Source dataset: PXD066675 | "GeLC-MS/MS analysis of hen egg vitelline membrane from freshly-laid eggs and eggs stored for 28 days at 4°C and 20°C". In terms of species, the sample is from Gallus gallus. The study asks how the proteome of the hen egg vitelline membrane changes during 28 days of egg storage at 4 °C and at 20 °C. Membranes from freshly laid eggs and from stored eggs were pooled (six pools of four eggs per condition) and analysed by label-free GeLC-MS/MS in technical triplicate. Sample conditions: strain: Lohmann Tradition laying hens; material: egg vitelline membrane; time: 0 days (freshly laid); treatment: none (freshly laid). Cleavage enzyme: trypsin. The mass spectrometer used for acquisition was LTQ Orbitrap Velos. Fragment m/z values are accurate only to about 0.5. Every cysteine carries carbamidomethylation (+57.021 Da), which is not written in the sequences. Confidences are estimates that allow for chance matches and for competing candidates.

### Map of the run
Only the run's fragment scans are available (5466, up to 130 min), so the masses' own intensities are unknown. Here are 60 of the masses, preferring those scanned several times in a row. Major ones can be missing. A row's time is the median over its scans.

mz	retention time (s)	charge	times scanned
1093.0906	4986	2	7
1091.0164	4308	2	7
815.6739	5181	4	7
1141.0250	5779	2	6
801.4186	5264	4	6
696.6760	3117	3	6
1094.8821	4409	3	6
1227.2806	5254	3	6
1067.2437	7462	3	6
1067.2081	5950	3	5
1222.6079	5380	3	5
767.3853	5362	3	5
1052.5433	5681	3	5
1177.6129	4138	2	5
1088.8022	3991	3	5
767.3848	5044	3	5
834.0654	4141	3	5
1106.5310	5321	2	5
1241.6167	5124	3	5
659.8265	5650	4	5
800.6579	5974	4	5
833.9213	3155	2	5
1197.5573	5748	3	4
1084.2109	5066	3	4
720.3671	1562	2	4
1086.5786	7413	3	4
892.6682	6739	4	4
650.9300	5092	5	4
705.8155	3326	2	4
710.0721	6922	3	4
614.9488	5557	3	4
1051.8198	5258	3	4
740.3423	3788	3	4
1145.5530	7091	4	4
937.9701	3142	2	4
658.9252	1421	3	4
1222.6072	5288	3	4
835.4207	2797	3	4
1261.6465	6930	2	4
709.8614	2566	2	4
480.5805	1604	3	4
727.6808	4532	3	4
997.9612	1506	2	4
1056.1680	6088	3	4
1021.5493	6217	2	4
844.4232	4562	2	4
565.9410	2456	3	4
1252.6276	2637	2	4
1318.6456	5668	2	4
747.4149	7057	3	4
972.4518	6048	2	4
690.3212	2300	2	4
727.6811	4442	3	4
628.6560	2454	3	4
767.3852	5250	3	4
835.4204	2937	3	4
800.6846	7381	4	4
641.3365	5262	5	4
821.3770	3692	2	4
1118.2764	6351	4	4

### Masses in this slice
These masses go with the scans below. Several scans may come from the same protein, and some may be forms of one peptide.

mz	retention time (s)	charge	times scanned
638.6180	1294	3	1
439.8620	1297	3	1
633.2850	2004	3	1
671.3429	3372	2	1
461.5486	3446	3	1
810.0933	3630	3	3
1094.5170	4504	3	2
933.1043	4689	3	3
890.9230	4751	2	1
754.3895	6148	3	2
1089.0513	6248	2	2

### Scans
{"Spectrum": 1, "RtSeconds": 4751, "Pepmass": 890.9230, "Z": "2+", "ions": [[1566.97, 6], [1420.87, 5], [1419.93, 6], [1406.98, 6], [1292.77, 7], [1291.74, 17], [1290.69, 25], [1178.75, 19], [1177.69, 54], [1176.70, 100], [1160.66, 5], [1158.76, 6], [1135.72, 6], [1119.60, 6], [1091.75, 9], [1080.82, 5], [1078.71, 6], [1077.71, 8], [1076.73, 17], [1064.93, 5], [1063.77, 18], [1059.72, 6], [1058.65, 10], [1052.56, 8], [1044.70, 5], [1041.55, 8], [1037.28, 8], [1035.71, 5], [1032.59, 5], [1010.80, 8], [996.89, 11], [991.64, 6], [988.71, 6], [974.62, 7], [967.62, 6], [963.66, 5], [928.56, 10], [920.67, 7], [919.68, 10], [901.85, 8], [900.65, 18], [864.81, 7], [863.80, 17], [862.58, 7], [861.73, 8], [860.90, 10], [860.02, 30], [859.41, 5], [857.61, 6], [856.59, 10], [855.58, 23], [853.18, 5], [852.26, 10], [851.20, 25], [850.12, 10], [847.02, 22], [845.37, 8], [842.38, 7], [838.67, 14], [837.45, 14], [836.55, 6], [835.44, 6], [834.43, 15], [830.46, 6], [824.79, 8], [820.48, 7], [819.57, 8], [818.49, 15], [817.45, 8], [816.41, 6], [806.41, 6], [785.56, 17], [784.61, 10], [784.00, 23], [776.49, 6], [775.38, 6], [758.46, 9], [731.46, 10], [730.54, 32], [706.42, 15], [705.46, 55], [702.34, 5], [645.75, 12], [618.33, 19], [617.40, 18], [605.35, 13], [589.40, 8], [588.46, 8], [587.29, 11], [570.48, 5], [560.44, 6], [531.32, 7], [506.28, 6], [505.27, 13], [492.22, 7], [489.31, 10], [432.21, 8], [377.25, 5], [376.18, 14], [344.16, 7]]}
Match: ITFENPCTLSIENDK [0.99]
Source protein: VWFD domain-containing protein (MUC5ACL, A0A8V0ZNE4)
Marked peaks:
y3: 376.18
y4: 505.27
y5: 618.33
y6: 705.46
y7: 818.49
y8: 919.68
y10: 1176.70
y11: 1290.69
y13^2: 784.00
b5: 605.35
b6: 702.34
b8: 963.66
b9: 1076.73
y10-18: 1158.76
b3-18: 344.16
b5-18: 587.29
b7-17: 845.37
b9-18: 1058.65
y14^2 or a7: 834.43
y3 iso1: 377.25
y4 iso1: 506.28
y6 iso1: 706.42
y7 iso1: 819.57
y8 iso1: 920.67
b9-18 iso1: 1059.72
b9 iso1: 1077.71
y10 iso1: 1177.69
y11 iso1: 1291.74

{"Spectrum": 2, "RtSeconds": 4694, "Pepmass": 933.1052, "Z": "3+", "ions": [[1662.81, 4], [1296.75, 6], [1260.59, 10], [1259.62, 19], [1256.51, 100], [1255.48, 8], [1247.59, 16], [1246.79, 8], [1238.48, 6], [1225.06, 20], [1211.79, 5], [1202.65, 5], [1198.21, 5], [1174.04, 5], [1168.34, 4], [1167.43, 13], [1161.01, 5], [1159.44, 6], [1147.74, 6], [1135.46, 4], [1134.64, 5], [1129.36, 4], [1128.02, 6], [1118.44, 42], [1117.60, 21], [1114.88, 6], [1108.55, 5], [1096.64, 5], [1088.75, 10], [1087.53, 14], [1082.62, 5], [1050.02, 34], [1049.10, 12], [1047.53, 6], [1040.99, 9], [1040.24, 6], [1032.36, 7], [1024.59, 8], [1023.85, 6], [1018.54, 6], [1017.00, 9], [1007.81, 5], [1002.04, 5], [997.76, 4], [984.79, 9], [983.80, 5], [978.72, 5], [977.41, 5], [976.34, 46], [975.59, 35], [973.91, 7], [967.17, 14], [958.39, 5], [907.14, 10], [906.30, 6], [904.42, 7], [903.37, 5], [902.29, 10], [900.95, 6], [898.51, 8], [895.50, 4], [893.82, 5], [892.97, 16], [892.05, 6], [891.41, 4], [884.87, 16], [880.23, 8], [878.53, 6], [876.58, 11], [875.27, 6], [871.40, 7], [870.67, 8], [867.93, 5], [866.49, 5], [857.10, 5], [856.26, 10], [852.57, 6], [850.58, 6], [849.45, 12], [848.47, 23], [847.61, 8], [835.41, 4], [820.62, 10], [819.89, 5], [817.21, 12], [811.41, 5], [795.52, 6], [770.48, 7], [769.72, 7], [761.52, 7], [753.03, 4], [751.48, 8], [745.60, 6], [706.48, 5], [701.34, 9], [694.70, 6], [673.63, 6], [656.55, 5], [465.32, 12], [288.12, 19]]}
Match: WYDVHFPTLHNKGDYETYQDIR [0.99]
Source protein: VWFD domain-containing protein (MUC5ACL, A0A8V0ZNE4)
Marked peaks:
y2: 288.12
y6: 795.52
y8: 1087.53
y9: 1202.65
y10: 1259.62
y12^2: 751.48
y13^2: 819.89
y14^2: 876.58
y16^2: 975.59
y17^2: 1049.10
y18^2: 1117.60
y19^2: 1167.43
y20^2: 1225.06
b3: 465.32
b5: 701.34
b6: 848.47
b10: 1296.75
b14^2: 856.26
b16^2: 1002.04
b19^2: 1198.21
a8: 1018.54
b6 iso1: 849.45
y10 iso1: 1260.59

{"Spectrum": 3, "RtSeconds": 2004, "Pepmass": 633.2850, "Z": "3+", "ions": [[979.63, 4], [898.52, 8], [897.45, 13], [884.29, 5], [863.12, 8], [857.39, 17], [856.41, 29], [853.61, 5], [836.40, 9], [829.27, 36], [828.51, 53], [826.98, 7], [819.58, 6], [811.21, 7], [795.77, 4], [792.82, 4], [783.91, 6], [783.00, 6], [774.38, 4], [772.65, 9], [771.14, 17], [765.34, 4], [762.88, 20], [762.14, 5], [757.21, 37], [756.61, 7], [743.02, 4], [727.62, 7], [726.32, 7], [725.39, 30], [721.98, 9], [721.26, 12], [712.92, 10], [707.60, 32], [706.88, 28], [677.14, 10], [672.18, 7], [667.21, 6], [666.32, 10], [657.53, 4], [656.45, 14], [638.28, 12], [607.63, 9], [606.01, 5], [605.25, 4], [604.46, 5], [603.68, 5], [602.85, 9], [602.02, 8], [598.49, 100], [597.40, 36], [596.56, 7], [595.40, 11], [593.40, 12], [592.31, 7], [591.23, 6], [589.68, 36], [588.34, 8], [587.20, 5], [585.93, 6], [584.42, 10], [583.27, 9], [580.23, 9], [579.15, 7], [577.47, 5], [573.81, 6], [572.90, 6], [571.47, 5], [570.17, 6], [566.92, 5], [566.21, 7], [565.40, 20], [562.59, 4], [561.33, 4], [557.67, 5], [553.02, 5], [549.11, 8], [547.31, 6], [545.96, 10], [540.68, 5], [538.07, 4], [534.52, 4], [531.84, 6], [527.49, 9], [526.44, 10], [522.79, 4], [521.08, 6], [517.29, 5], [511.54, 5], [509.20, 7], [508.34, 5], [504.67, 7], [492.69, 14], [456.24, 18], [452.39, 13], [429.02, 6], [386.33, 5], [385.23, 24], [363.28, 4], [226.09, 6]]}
Match: NQDQHGSFKMCLNYR [0.99]
Source protein: VWFD domain-containing protein (MUC5ACL, A0A8V0ZNE4)
Marked peaks:
y3: 452.39
y4: 565.40
y5: 725.39
y6: 856.41
y7^2: 492.69
y10^2: 638.28
y11^2: 706.88
y12^2: 771.14
y13^2: 828.51
y14^3 or a5: 595.40
y4 iso1: 566.21
y5 iso1: 726.32
y6 iso1: 857.39

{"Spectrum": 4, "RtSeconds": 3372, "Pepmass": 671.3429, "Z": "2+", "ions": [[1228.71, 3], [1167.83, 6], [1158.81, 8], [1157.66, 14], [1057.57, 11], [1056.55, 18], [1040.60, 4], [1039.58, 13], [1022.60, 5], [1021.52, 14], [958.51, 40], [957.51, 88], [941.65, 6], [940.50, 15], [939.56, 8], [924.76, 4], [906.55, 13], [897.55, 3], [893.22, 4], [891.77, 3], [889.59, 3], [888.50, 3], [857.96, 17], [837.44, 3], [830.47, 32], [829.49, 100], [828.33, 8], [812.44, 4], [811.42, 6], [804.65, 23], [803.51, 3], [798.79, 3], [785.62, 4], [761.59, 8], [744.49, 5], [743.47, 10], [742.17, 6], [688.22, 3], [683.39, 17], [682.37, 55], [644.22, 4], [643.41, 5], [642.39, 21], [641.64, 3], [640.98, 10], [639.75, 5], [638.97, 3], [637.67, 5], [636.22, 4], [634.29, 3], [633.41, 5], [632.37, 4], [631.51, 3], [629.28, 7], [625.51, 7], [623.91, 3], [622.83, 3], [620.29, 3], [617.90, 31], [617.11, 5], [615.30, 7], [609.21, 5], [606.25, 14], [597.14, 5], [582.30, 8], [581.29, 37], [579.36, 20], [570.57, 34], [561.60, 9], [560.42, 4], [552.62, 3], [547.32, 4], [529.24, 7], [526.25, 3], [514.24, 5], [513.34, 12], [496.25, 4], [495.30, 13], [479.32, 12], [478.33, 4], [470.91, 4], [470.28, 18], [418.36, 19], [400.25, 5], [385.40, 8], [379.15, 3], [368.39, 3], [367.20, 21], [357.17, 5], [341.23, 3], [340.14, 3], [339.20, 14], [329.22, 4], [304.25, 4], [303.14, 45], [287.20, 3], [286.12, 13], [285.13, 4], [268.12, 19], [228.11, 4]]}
Match: IATVQFTYDQR [0.99]
Source protein: Cochlin (COCH, O42163)
Marked peaks:
y2: 303.14
y3: 418.36
y4: 581.29
y5: 682.37
y6: 829.49
y7: 957.51
y7^2: 479.32
y8: 1056.55
y9: 1157.66
y9^2: 579.36
y10: 1228.71
b4: 385.40
b5: 513.34
b7: 761.59
b9: 1039.58
y3-18: 400.25
y6-18: 811.42
y7-18: 939.56
y7-17: 940.50
y7-18^2: 470.28
y9-18^2: 570.57
b3-18: 268.12
b4-18: 367.20
b5-18: 495.30
b6-18: 642.39
b7-18: 743.47
b8-18: 906.55
b9-18: 1021.52
b3 or y2-17: 286.12
b4-18 iso1: 368.39
b5 iso1: 514.24
y4 iso1: 582.30
y5 iso1: 683.39
y6 iso1: 830.47
y7-17 iso1: 941.65
y7 iso1: 958.51
b9 iso1: 1040.60
y8 iso1: 1057.57
y9 iso1: 1158.81

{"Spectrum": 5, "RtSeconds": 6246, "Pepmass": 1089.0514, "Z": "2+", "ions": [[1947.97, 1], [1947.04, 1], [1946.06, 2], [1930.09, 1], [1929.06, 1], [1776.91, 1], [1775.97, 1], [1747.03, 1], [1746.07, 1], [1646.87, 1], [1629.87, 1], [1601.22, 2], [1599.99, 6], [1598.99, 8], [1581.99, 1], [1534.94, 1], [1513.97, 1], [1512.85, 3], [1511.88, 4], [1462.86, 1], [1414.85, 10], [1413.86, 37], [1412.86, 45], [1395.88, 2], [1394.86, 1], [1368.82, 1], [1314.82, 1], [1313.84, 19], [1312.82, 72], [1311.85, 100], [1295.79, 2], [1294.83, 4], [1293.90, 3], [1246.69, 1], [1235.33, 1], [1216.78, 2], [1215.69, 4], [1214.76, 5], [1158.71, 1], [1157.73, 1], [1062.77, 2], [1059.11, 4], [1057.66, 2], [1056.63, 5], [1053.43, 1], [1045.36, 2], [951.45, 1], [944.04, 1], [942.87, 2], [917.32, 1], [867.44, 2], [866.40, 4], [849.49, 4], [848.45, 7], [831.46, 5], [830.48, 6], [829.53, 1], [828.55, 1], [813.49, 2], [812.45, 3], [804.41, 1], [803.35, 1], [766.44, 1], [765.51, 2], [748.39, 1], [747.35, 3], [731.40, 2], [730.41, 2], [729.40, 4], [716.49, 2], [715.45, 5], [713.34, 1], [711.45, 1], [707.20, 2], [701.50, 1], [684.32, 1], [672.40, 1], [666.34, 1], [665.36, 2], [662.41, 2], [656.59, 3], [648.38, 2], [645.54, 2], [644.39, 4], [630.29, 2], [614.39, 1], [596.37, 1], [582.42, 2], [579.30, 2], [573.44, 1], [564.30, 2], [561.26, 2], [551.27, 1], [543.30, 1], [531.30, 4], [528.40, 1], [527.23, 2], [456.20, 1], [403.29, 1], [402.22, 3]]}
Match: WASSFSVTPGTNNLALEAVGR [0.99]
Source protein: Cochlin (COCH, O42163)
Marked peaks:
y4: 402.22
y5: 531.30
y6: 644.39
y7: 715.45
y10: 1056.63
y12: 1214.76
y13: 1311.85
y13^2: 656.59
y14: 1412.86
y14^2: 707.20
y15: 1511.88
y16: 1598.99
b5: 579.30
b7: 765.51
b8: 866.40
y13-17: 1294.83
b7-18: 747.35
b8-18: 848.45
y6 iso1: 645.54
y7 iso1: 716.49
b7-18 iso1: 748.39
b7 iso1: 766.44
b8-18 iso1: 849.49
b8 iso1: 867.44
y10 iso1: 1057.66
y12 iso1: 1215.69
y13-17 iso1: 1295.79
y13 iso1: 1312.82
y14 iso1: 1413.86
y15 iso1: 1512.85
y16 iso1: 1599.99

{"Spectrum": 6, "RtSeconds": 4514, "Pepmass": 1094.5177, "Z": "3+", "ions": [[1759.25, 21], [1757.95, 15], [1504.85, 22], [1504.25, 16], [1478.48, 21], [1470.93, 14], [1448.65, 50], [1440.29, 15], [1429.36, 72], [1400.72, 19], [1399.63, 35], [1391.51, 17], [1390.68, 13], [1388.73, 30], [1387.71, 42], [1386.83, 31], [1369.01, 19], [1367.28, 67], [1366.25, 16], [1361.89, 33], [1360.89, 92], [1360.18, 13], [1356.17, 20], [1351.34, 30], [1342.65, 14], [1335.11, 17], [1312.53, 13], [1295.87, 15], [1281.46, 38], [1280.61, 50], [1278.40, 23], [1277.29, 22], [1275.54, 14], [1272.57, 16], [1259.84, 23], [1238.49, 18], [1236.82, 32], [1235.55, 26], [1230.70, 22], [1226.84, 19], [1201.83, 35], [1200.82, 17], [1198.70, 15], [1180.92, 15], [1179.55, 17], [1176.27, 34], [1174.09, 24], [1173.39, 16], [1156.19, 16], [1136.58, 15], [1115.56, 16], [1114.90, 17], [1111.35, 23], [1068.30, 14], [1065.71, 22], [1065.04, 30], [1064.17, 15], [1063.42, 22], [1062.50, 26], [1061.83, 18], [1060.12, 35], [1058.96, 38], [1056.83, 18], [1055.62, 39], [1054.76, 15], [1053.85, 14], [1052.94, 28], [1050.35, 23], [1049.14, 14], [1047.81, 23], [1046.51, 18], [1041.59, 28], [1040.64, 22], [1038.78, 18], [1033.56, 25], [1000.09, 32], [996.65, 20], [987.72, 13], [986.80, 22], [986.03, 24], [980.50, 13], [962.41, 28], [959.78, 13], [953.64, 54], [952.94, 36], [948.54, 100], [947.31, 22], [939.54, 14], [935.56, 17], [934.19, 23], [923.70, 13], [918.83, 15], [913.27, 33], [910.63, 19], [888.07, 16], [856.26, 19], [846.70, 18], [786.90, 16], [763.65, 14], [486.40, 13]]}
Match: YYVHCTTEGYIHGENAGSCFATVLYLKK [0.99]
Source protein: Ovocalyxin-32 (Q90YI1)
Marked peaks:
y6: 763.65
y8: 935.56
y12: 1386.83
y16: 1757.95
y20^2: 1114.90
y21^2: 1179.55
y23^2: 1280.61
y24^2: 1360.18
y25^3: 952.94
y26^2: 1478.48
y26^3: 986.03
b9: 1111.35
b11: 1387.71
b14^2: 856.26
b15^2: 913.27
b20^2: 1174.09
b24^2: 1366.25
b26^2: 1504.25
b11 iso1: 1388.73

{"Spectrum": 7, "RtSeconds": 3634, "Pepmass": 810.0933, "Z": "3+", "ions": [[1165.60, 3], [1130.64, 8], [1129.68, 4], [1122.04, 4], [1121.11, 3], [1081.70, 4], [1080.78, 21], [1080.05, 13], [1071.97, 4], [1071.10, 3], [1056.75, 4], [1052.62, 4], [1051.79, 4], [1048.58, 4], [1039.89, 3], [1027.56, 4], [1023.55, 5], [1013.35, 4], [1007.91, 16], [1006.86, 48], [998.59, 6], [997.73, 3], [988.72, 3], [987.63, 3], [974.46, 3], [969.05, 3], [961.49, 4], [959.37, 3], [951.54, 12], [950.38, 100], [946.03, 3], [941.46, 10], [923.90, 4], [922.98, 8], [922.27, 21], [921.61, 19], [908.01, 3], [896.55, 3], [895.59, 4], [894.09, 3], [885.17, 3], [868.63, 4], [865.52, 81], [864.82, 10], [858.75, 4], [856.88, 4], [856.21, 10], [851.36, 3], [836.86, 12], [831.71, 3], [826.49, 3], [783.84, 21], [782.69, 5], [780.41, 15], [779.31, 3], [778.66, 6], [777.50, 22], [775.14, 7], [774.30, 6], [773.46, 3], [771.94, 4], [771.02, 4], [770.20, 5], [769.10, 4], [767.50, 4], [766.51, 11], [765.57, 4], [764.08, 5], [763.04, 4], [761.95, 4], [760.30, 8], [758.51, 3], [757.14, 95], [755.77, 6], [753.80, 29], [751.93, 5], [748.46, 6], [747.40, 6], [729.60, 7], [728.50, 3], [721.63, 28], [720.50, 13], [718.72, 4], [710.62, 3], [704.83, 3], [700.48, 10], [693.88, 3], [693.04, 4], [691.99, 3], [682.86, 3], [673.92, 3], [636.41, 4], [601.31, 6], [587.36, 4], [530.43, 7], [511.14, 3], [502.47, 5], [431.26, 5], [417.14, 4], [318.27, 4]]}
Match: VAVM[+15.9949]LGIGTEGPHVGVVQASEHPK [0.99]
Source protein: Cochlin (COCH, O42163)
Marked peaks:
y8: 895.59
y14^2: 721.63
y16^2: 836.86
y17^2: 864.82
y18^2: 921.61
y19^2: 950.38
y20^2: 1006.86
y21^2: 1080.05
y21^3: 720.50
y22^3: 753.80
b4: 417.14
b5: 530.43
b6: 587.36
b7: 700.48
b8: 757.14
b10: 987.63
y17-18^2: 856.21
y19-17^2 or y19-18^2: 941.46

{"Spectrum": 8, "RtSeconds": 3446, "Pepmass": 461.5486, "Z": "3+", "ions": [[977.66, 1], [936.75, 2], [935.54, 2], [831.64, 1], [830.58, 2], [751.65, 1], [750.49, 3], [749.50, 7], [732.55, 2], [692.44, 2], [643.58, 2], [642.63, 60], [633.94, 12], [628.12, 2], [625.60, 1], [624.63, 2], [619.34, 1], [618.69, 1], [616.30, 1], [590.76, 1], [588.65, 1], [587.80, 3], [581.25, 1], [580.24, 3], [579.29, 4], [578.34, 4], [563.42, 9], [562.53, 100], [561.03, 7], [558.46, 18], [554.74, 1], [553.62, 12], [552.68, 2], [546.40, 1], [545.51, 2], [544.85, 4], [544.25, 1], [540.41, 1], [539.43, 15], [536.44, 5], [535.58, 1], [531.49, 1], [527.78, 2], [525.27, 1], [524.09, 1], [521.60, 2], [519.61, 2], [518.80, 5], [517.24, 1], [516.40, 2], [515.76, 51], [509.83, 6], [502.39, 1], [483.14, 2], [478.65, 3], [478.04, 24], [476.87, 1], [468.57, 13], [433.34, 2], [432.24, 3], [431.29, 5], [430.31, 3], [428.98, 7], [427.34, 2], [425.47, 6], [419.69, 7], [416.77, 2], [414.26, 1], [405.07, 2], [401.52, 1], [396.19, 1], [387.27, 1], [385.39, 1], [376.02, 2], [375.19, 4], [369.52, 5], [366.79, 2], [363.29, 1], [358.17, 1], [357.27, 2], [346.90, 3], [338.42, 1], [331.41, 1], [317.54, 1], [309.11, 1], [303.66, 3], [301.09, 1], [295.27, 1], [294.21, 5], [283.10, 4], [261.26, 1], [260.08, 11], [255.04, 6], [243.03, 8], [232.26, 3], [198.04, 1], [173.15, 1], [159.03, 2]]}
Match: VCSTWGNFHFK [0.99]
Source protein: VWFD domain-containing protein (MUC5ACL, A0A8V0ZNE4)
Marked peaks:
y2: 294.21
y3: 431.29
y4: 578.34
y5: 692.44
y6: 749.50
y7^2: 468.57
y8^2: 518.80
y9^2: 562.53
y10^2: 642.63
b2: 260.08
y9-18^2 or y9-17^2: 553.62
Imm-W: 159.03
y6 iso1: 750.49

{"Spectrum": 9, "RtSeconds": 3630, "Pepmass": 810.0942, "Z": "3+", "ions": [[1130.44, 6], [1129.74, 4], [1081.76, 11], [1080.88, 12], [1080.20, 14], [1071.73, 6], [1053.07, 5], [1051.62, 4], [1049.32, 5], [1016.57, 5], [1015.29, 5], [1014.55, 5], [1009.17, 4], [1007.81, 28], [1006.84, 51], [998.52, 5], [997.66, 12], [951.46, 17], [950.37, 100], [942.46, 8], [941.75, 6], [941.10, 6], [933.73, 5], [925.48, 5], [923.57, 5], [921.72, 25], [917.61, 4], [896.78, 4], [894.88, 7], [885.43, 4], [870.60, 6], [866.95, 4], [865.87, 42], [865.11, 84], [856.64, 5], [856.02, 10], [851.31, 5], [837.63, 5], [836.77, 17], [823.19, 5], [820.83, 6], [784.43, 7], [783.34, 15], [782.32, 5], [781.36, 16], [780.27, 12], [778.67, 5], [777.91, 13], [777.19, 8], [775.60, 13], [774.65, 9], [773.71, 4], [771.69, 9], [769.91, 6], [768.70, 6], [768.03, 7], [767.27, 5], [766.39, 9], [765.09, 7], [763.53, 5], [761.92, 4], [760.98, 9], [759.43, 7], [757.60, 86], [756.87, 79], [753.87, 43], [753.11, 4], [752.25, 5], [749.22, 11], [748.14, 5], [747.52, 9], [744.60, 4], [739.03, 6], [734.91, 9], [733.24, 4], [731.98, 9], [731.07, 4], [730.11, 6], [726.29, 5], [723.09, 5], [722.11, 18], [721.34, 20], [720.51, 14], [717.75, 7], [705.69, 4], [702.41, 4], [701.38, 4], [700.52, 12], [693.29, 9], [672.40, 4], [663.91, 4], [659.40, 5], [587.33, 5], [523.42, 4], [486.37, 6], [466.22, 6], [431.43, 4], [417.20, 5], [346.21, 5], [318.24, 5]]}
Same precursor as scan 7 and at about the same time. Recurring here: that scan's y16^2, y17^2, y18^2, y19^2, y20^2, y21^2, y21^3 and y22^3.
Match: VAVM[+15.9949]LGIGTEGPHVGVVQASEHPK [0.99]
Source protein: Cochlin (COCH, O42163)
Marked peaks:
y10: 1051.62
y13^2: 693.29
y14^2: 721.34
y16^2: 836.77
y17^2: 865.11
y18^2: 921.72
y19^2: 950.37
y20^2: 1006.84
y21^2: 1080.20
y21^3: 720.51
y22^3: 753.87
b4: 417.20
b6: 587.33
b7: 700.52
b8: 757.60
y17-18^2: 856.02
y20-18^2: 997.66
y23^3 or y15-18^2: 777.19
b7 iso1: 701.38

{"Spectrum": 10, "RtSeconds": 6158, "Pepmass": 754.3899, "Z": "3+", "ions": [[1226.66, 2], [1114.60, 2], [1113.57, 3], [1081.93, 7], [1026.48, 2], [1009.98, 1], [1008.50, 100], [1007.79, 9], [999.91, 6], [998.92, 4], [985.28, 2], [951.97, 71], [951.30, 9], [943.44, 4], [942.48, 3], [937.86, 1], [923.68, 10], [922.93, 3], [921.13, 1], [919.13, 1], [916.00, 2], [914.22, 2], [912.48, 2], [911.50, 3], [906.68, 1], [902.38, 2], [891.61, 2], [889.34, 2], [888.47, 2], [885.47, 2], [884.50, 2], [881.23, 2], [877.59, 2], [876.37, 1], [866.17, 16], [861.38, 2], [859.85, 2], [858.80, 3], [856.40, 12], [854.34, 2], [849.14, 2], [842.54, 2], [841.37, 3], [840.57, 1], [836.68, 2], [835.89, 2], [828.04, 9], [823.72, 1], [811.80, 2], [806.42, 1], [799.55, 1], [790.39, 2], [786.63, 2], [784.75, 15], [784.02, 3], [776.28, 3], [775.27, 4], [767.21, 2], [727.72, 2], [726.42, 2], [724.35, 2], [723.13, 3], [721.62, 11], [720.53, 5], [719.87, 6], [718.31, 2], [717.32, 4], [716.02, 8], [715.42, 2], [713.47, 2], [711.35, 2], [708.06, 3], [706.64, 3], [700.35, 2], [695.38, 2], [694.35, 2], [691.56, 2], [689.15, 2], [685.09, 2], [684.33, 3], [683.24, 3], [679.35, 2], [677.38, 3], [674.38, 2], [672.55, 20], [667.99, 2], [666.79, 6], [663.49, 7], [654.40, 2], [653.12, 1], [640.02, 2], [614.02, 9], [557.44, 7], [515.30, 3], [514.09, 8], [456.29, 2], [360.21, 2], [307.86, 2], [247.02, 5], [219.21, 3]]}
Match: VFLGNYELVLSDGHSDVIQR [0.99]
Source protein: VWFD domain-containing protein (MUC5ACL, A0A8V0ZNE4)
Marked peaks:
y6: 717.32
y7: 854.34
y8: 911.50
y9: 1026.48
y10: 1113.57
y10^2: 557.44
y11^2: 614.02
y12^2: 663.49
y13^2: 719.87
y14^2: 784.75
y15^2: 866.17
y16^2: 922.93
y17^2: 951.97
y18^2: 1008.50
y18^3: 672.55
y19^3: 721.62
b2: 247.02
b17^2: 923.68
b6-17: 677.38
a2: 219.21
y6 iso1: 718.31
y8 iso1: 912.48
y10 iso1: 1114.60

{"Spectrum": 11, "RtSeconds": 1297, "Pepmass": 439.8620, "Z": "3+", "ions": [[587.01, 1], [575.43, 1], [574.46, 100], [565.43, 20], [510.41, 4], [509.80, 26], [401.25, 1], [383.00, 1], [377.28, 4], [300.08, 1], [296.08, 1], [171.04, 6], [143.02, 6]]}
Match: GLEGCYPHCPK [0.90]
Source protein: VWFD domain-containing protein (MUC5ACL, A0A8V0ZNE4)
Marked peaks:
y8^2: 509.80
y9^2: 574.46
b2: 171.04
y9-18^2: 565.43
y9-18^3: 377.28
a2: 143.02

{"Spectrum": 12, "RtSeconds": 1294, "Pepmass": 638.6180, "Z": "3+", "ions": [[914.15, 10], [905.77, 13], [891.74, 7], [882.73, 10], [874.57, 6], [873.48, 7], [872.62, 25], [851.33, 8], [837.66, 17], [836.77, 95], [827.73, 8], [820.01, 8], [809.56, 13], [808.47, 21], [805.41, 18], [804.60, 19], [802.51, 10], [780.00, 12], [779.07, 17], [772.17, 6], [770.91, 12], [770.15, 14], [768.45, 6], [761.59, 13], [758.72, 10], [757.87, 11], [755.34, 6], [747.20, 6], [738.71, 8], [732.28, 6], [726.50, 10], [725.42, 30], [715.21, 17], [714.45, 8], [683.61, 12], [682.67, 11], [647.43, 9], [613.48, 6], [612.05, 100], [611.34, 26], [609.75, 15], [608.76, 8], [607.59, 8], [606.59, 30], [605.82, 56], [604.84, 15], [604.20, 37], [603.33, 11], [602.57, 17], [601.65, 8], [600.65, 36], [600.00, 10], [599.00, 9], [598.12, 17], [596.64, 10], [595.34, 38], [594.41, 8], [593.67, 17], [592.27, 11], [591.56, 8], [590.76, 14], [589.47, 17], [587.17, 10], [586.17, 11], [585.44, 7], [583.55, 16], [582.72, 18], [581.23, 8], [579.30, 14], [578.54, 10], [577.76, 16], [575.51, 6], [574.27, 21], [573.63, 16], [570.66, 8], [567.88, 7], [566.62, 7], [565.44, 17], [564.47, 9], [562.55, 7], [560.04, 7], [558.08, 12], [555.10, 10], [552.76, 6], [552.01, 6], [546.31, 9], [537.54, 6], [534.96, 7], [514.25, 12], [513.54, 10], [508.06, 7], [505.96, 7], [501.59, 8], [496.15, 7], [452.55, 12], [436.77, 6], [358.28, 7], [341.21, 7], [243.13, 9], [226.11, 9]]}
Relative to scan 3, this peptide measures about 16.00 Da heavier. Shared peaks include scan 3's y4 and y5. Shifted by that mass, divided by the ion's charge: scan 3's y6 to 872.62, y11^2 to 715.21, y12^2 to 779.07, y13^2 to 836.77.
Match: NQDQHGSFKM[+15.9949]CLNYR [0.99]
Source protein: VWFD domain-containing protein (MUC5ACL, A0A8V0ZNE4)
Marked peaks:
y4: 565.44
y5: 725.42
y6: 872.62
y8^2: 574.27
y11^2: 715.21
y12^2: 779.07
y13^2: 836.77
y14^3: 600.65
b2: 243.13
b3: 358.28
b10^2: 595.34
y4 iso1: 566.62
y5 iso1: 726.50
y6 iso1: 873.48

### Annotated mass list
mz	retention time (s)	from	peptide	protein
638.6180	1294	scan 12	NQDQHGSFKM[+15.9949]CLNYR	MUC5ACL
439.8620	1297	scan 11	GLEGCYPHCPK	MUC5ACL
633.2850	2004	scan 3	NQDQHGSFKMCLNYR	MUC5ACL
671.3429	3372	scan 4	IATVQFTYDQR	COCH
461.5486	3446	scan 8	VCSTWGNFHFK	MUC5ACL
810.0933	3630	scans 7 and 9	VAVM[+15.9949]LGIGTEGPHVGVVQASEHPK	COCH
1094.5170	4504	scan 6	YYVHCTTEGYIHGENAGSCFATVLYLKK	Ovocalyxin-32 (Q90YI1)
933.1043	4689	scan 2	WYDVHFPTLHNKGDYETYQDIR	MUC5ACL
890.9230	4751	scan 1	ITFENPCTLSIENDK	MUC5ACL
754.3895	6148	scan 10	VFLGNYELVLSDGHSDVIQR	MUC5ACL
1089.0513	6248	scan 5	WASSFSVTPGTNNLALEAVGR	COCH

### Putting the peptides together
- Scans 1, 2, 3, 8, 10, 11 and 12: 6 peptides of VWFD domain-containing protein (MUC5ACL, A0A8V0ZNE4). These scans cover residues 82-92, 615-629, 969-988, 1205-1215, 1537-1558 and 1978-1992 of its 2139 residues.
- Scans 4, 5, 7 and 9: 3 peptides of Cochlin (COCH, O42163). These scans cover residues 113-133, 188-211 and 403-413 of its 547 residues.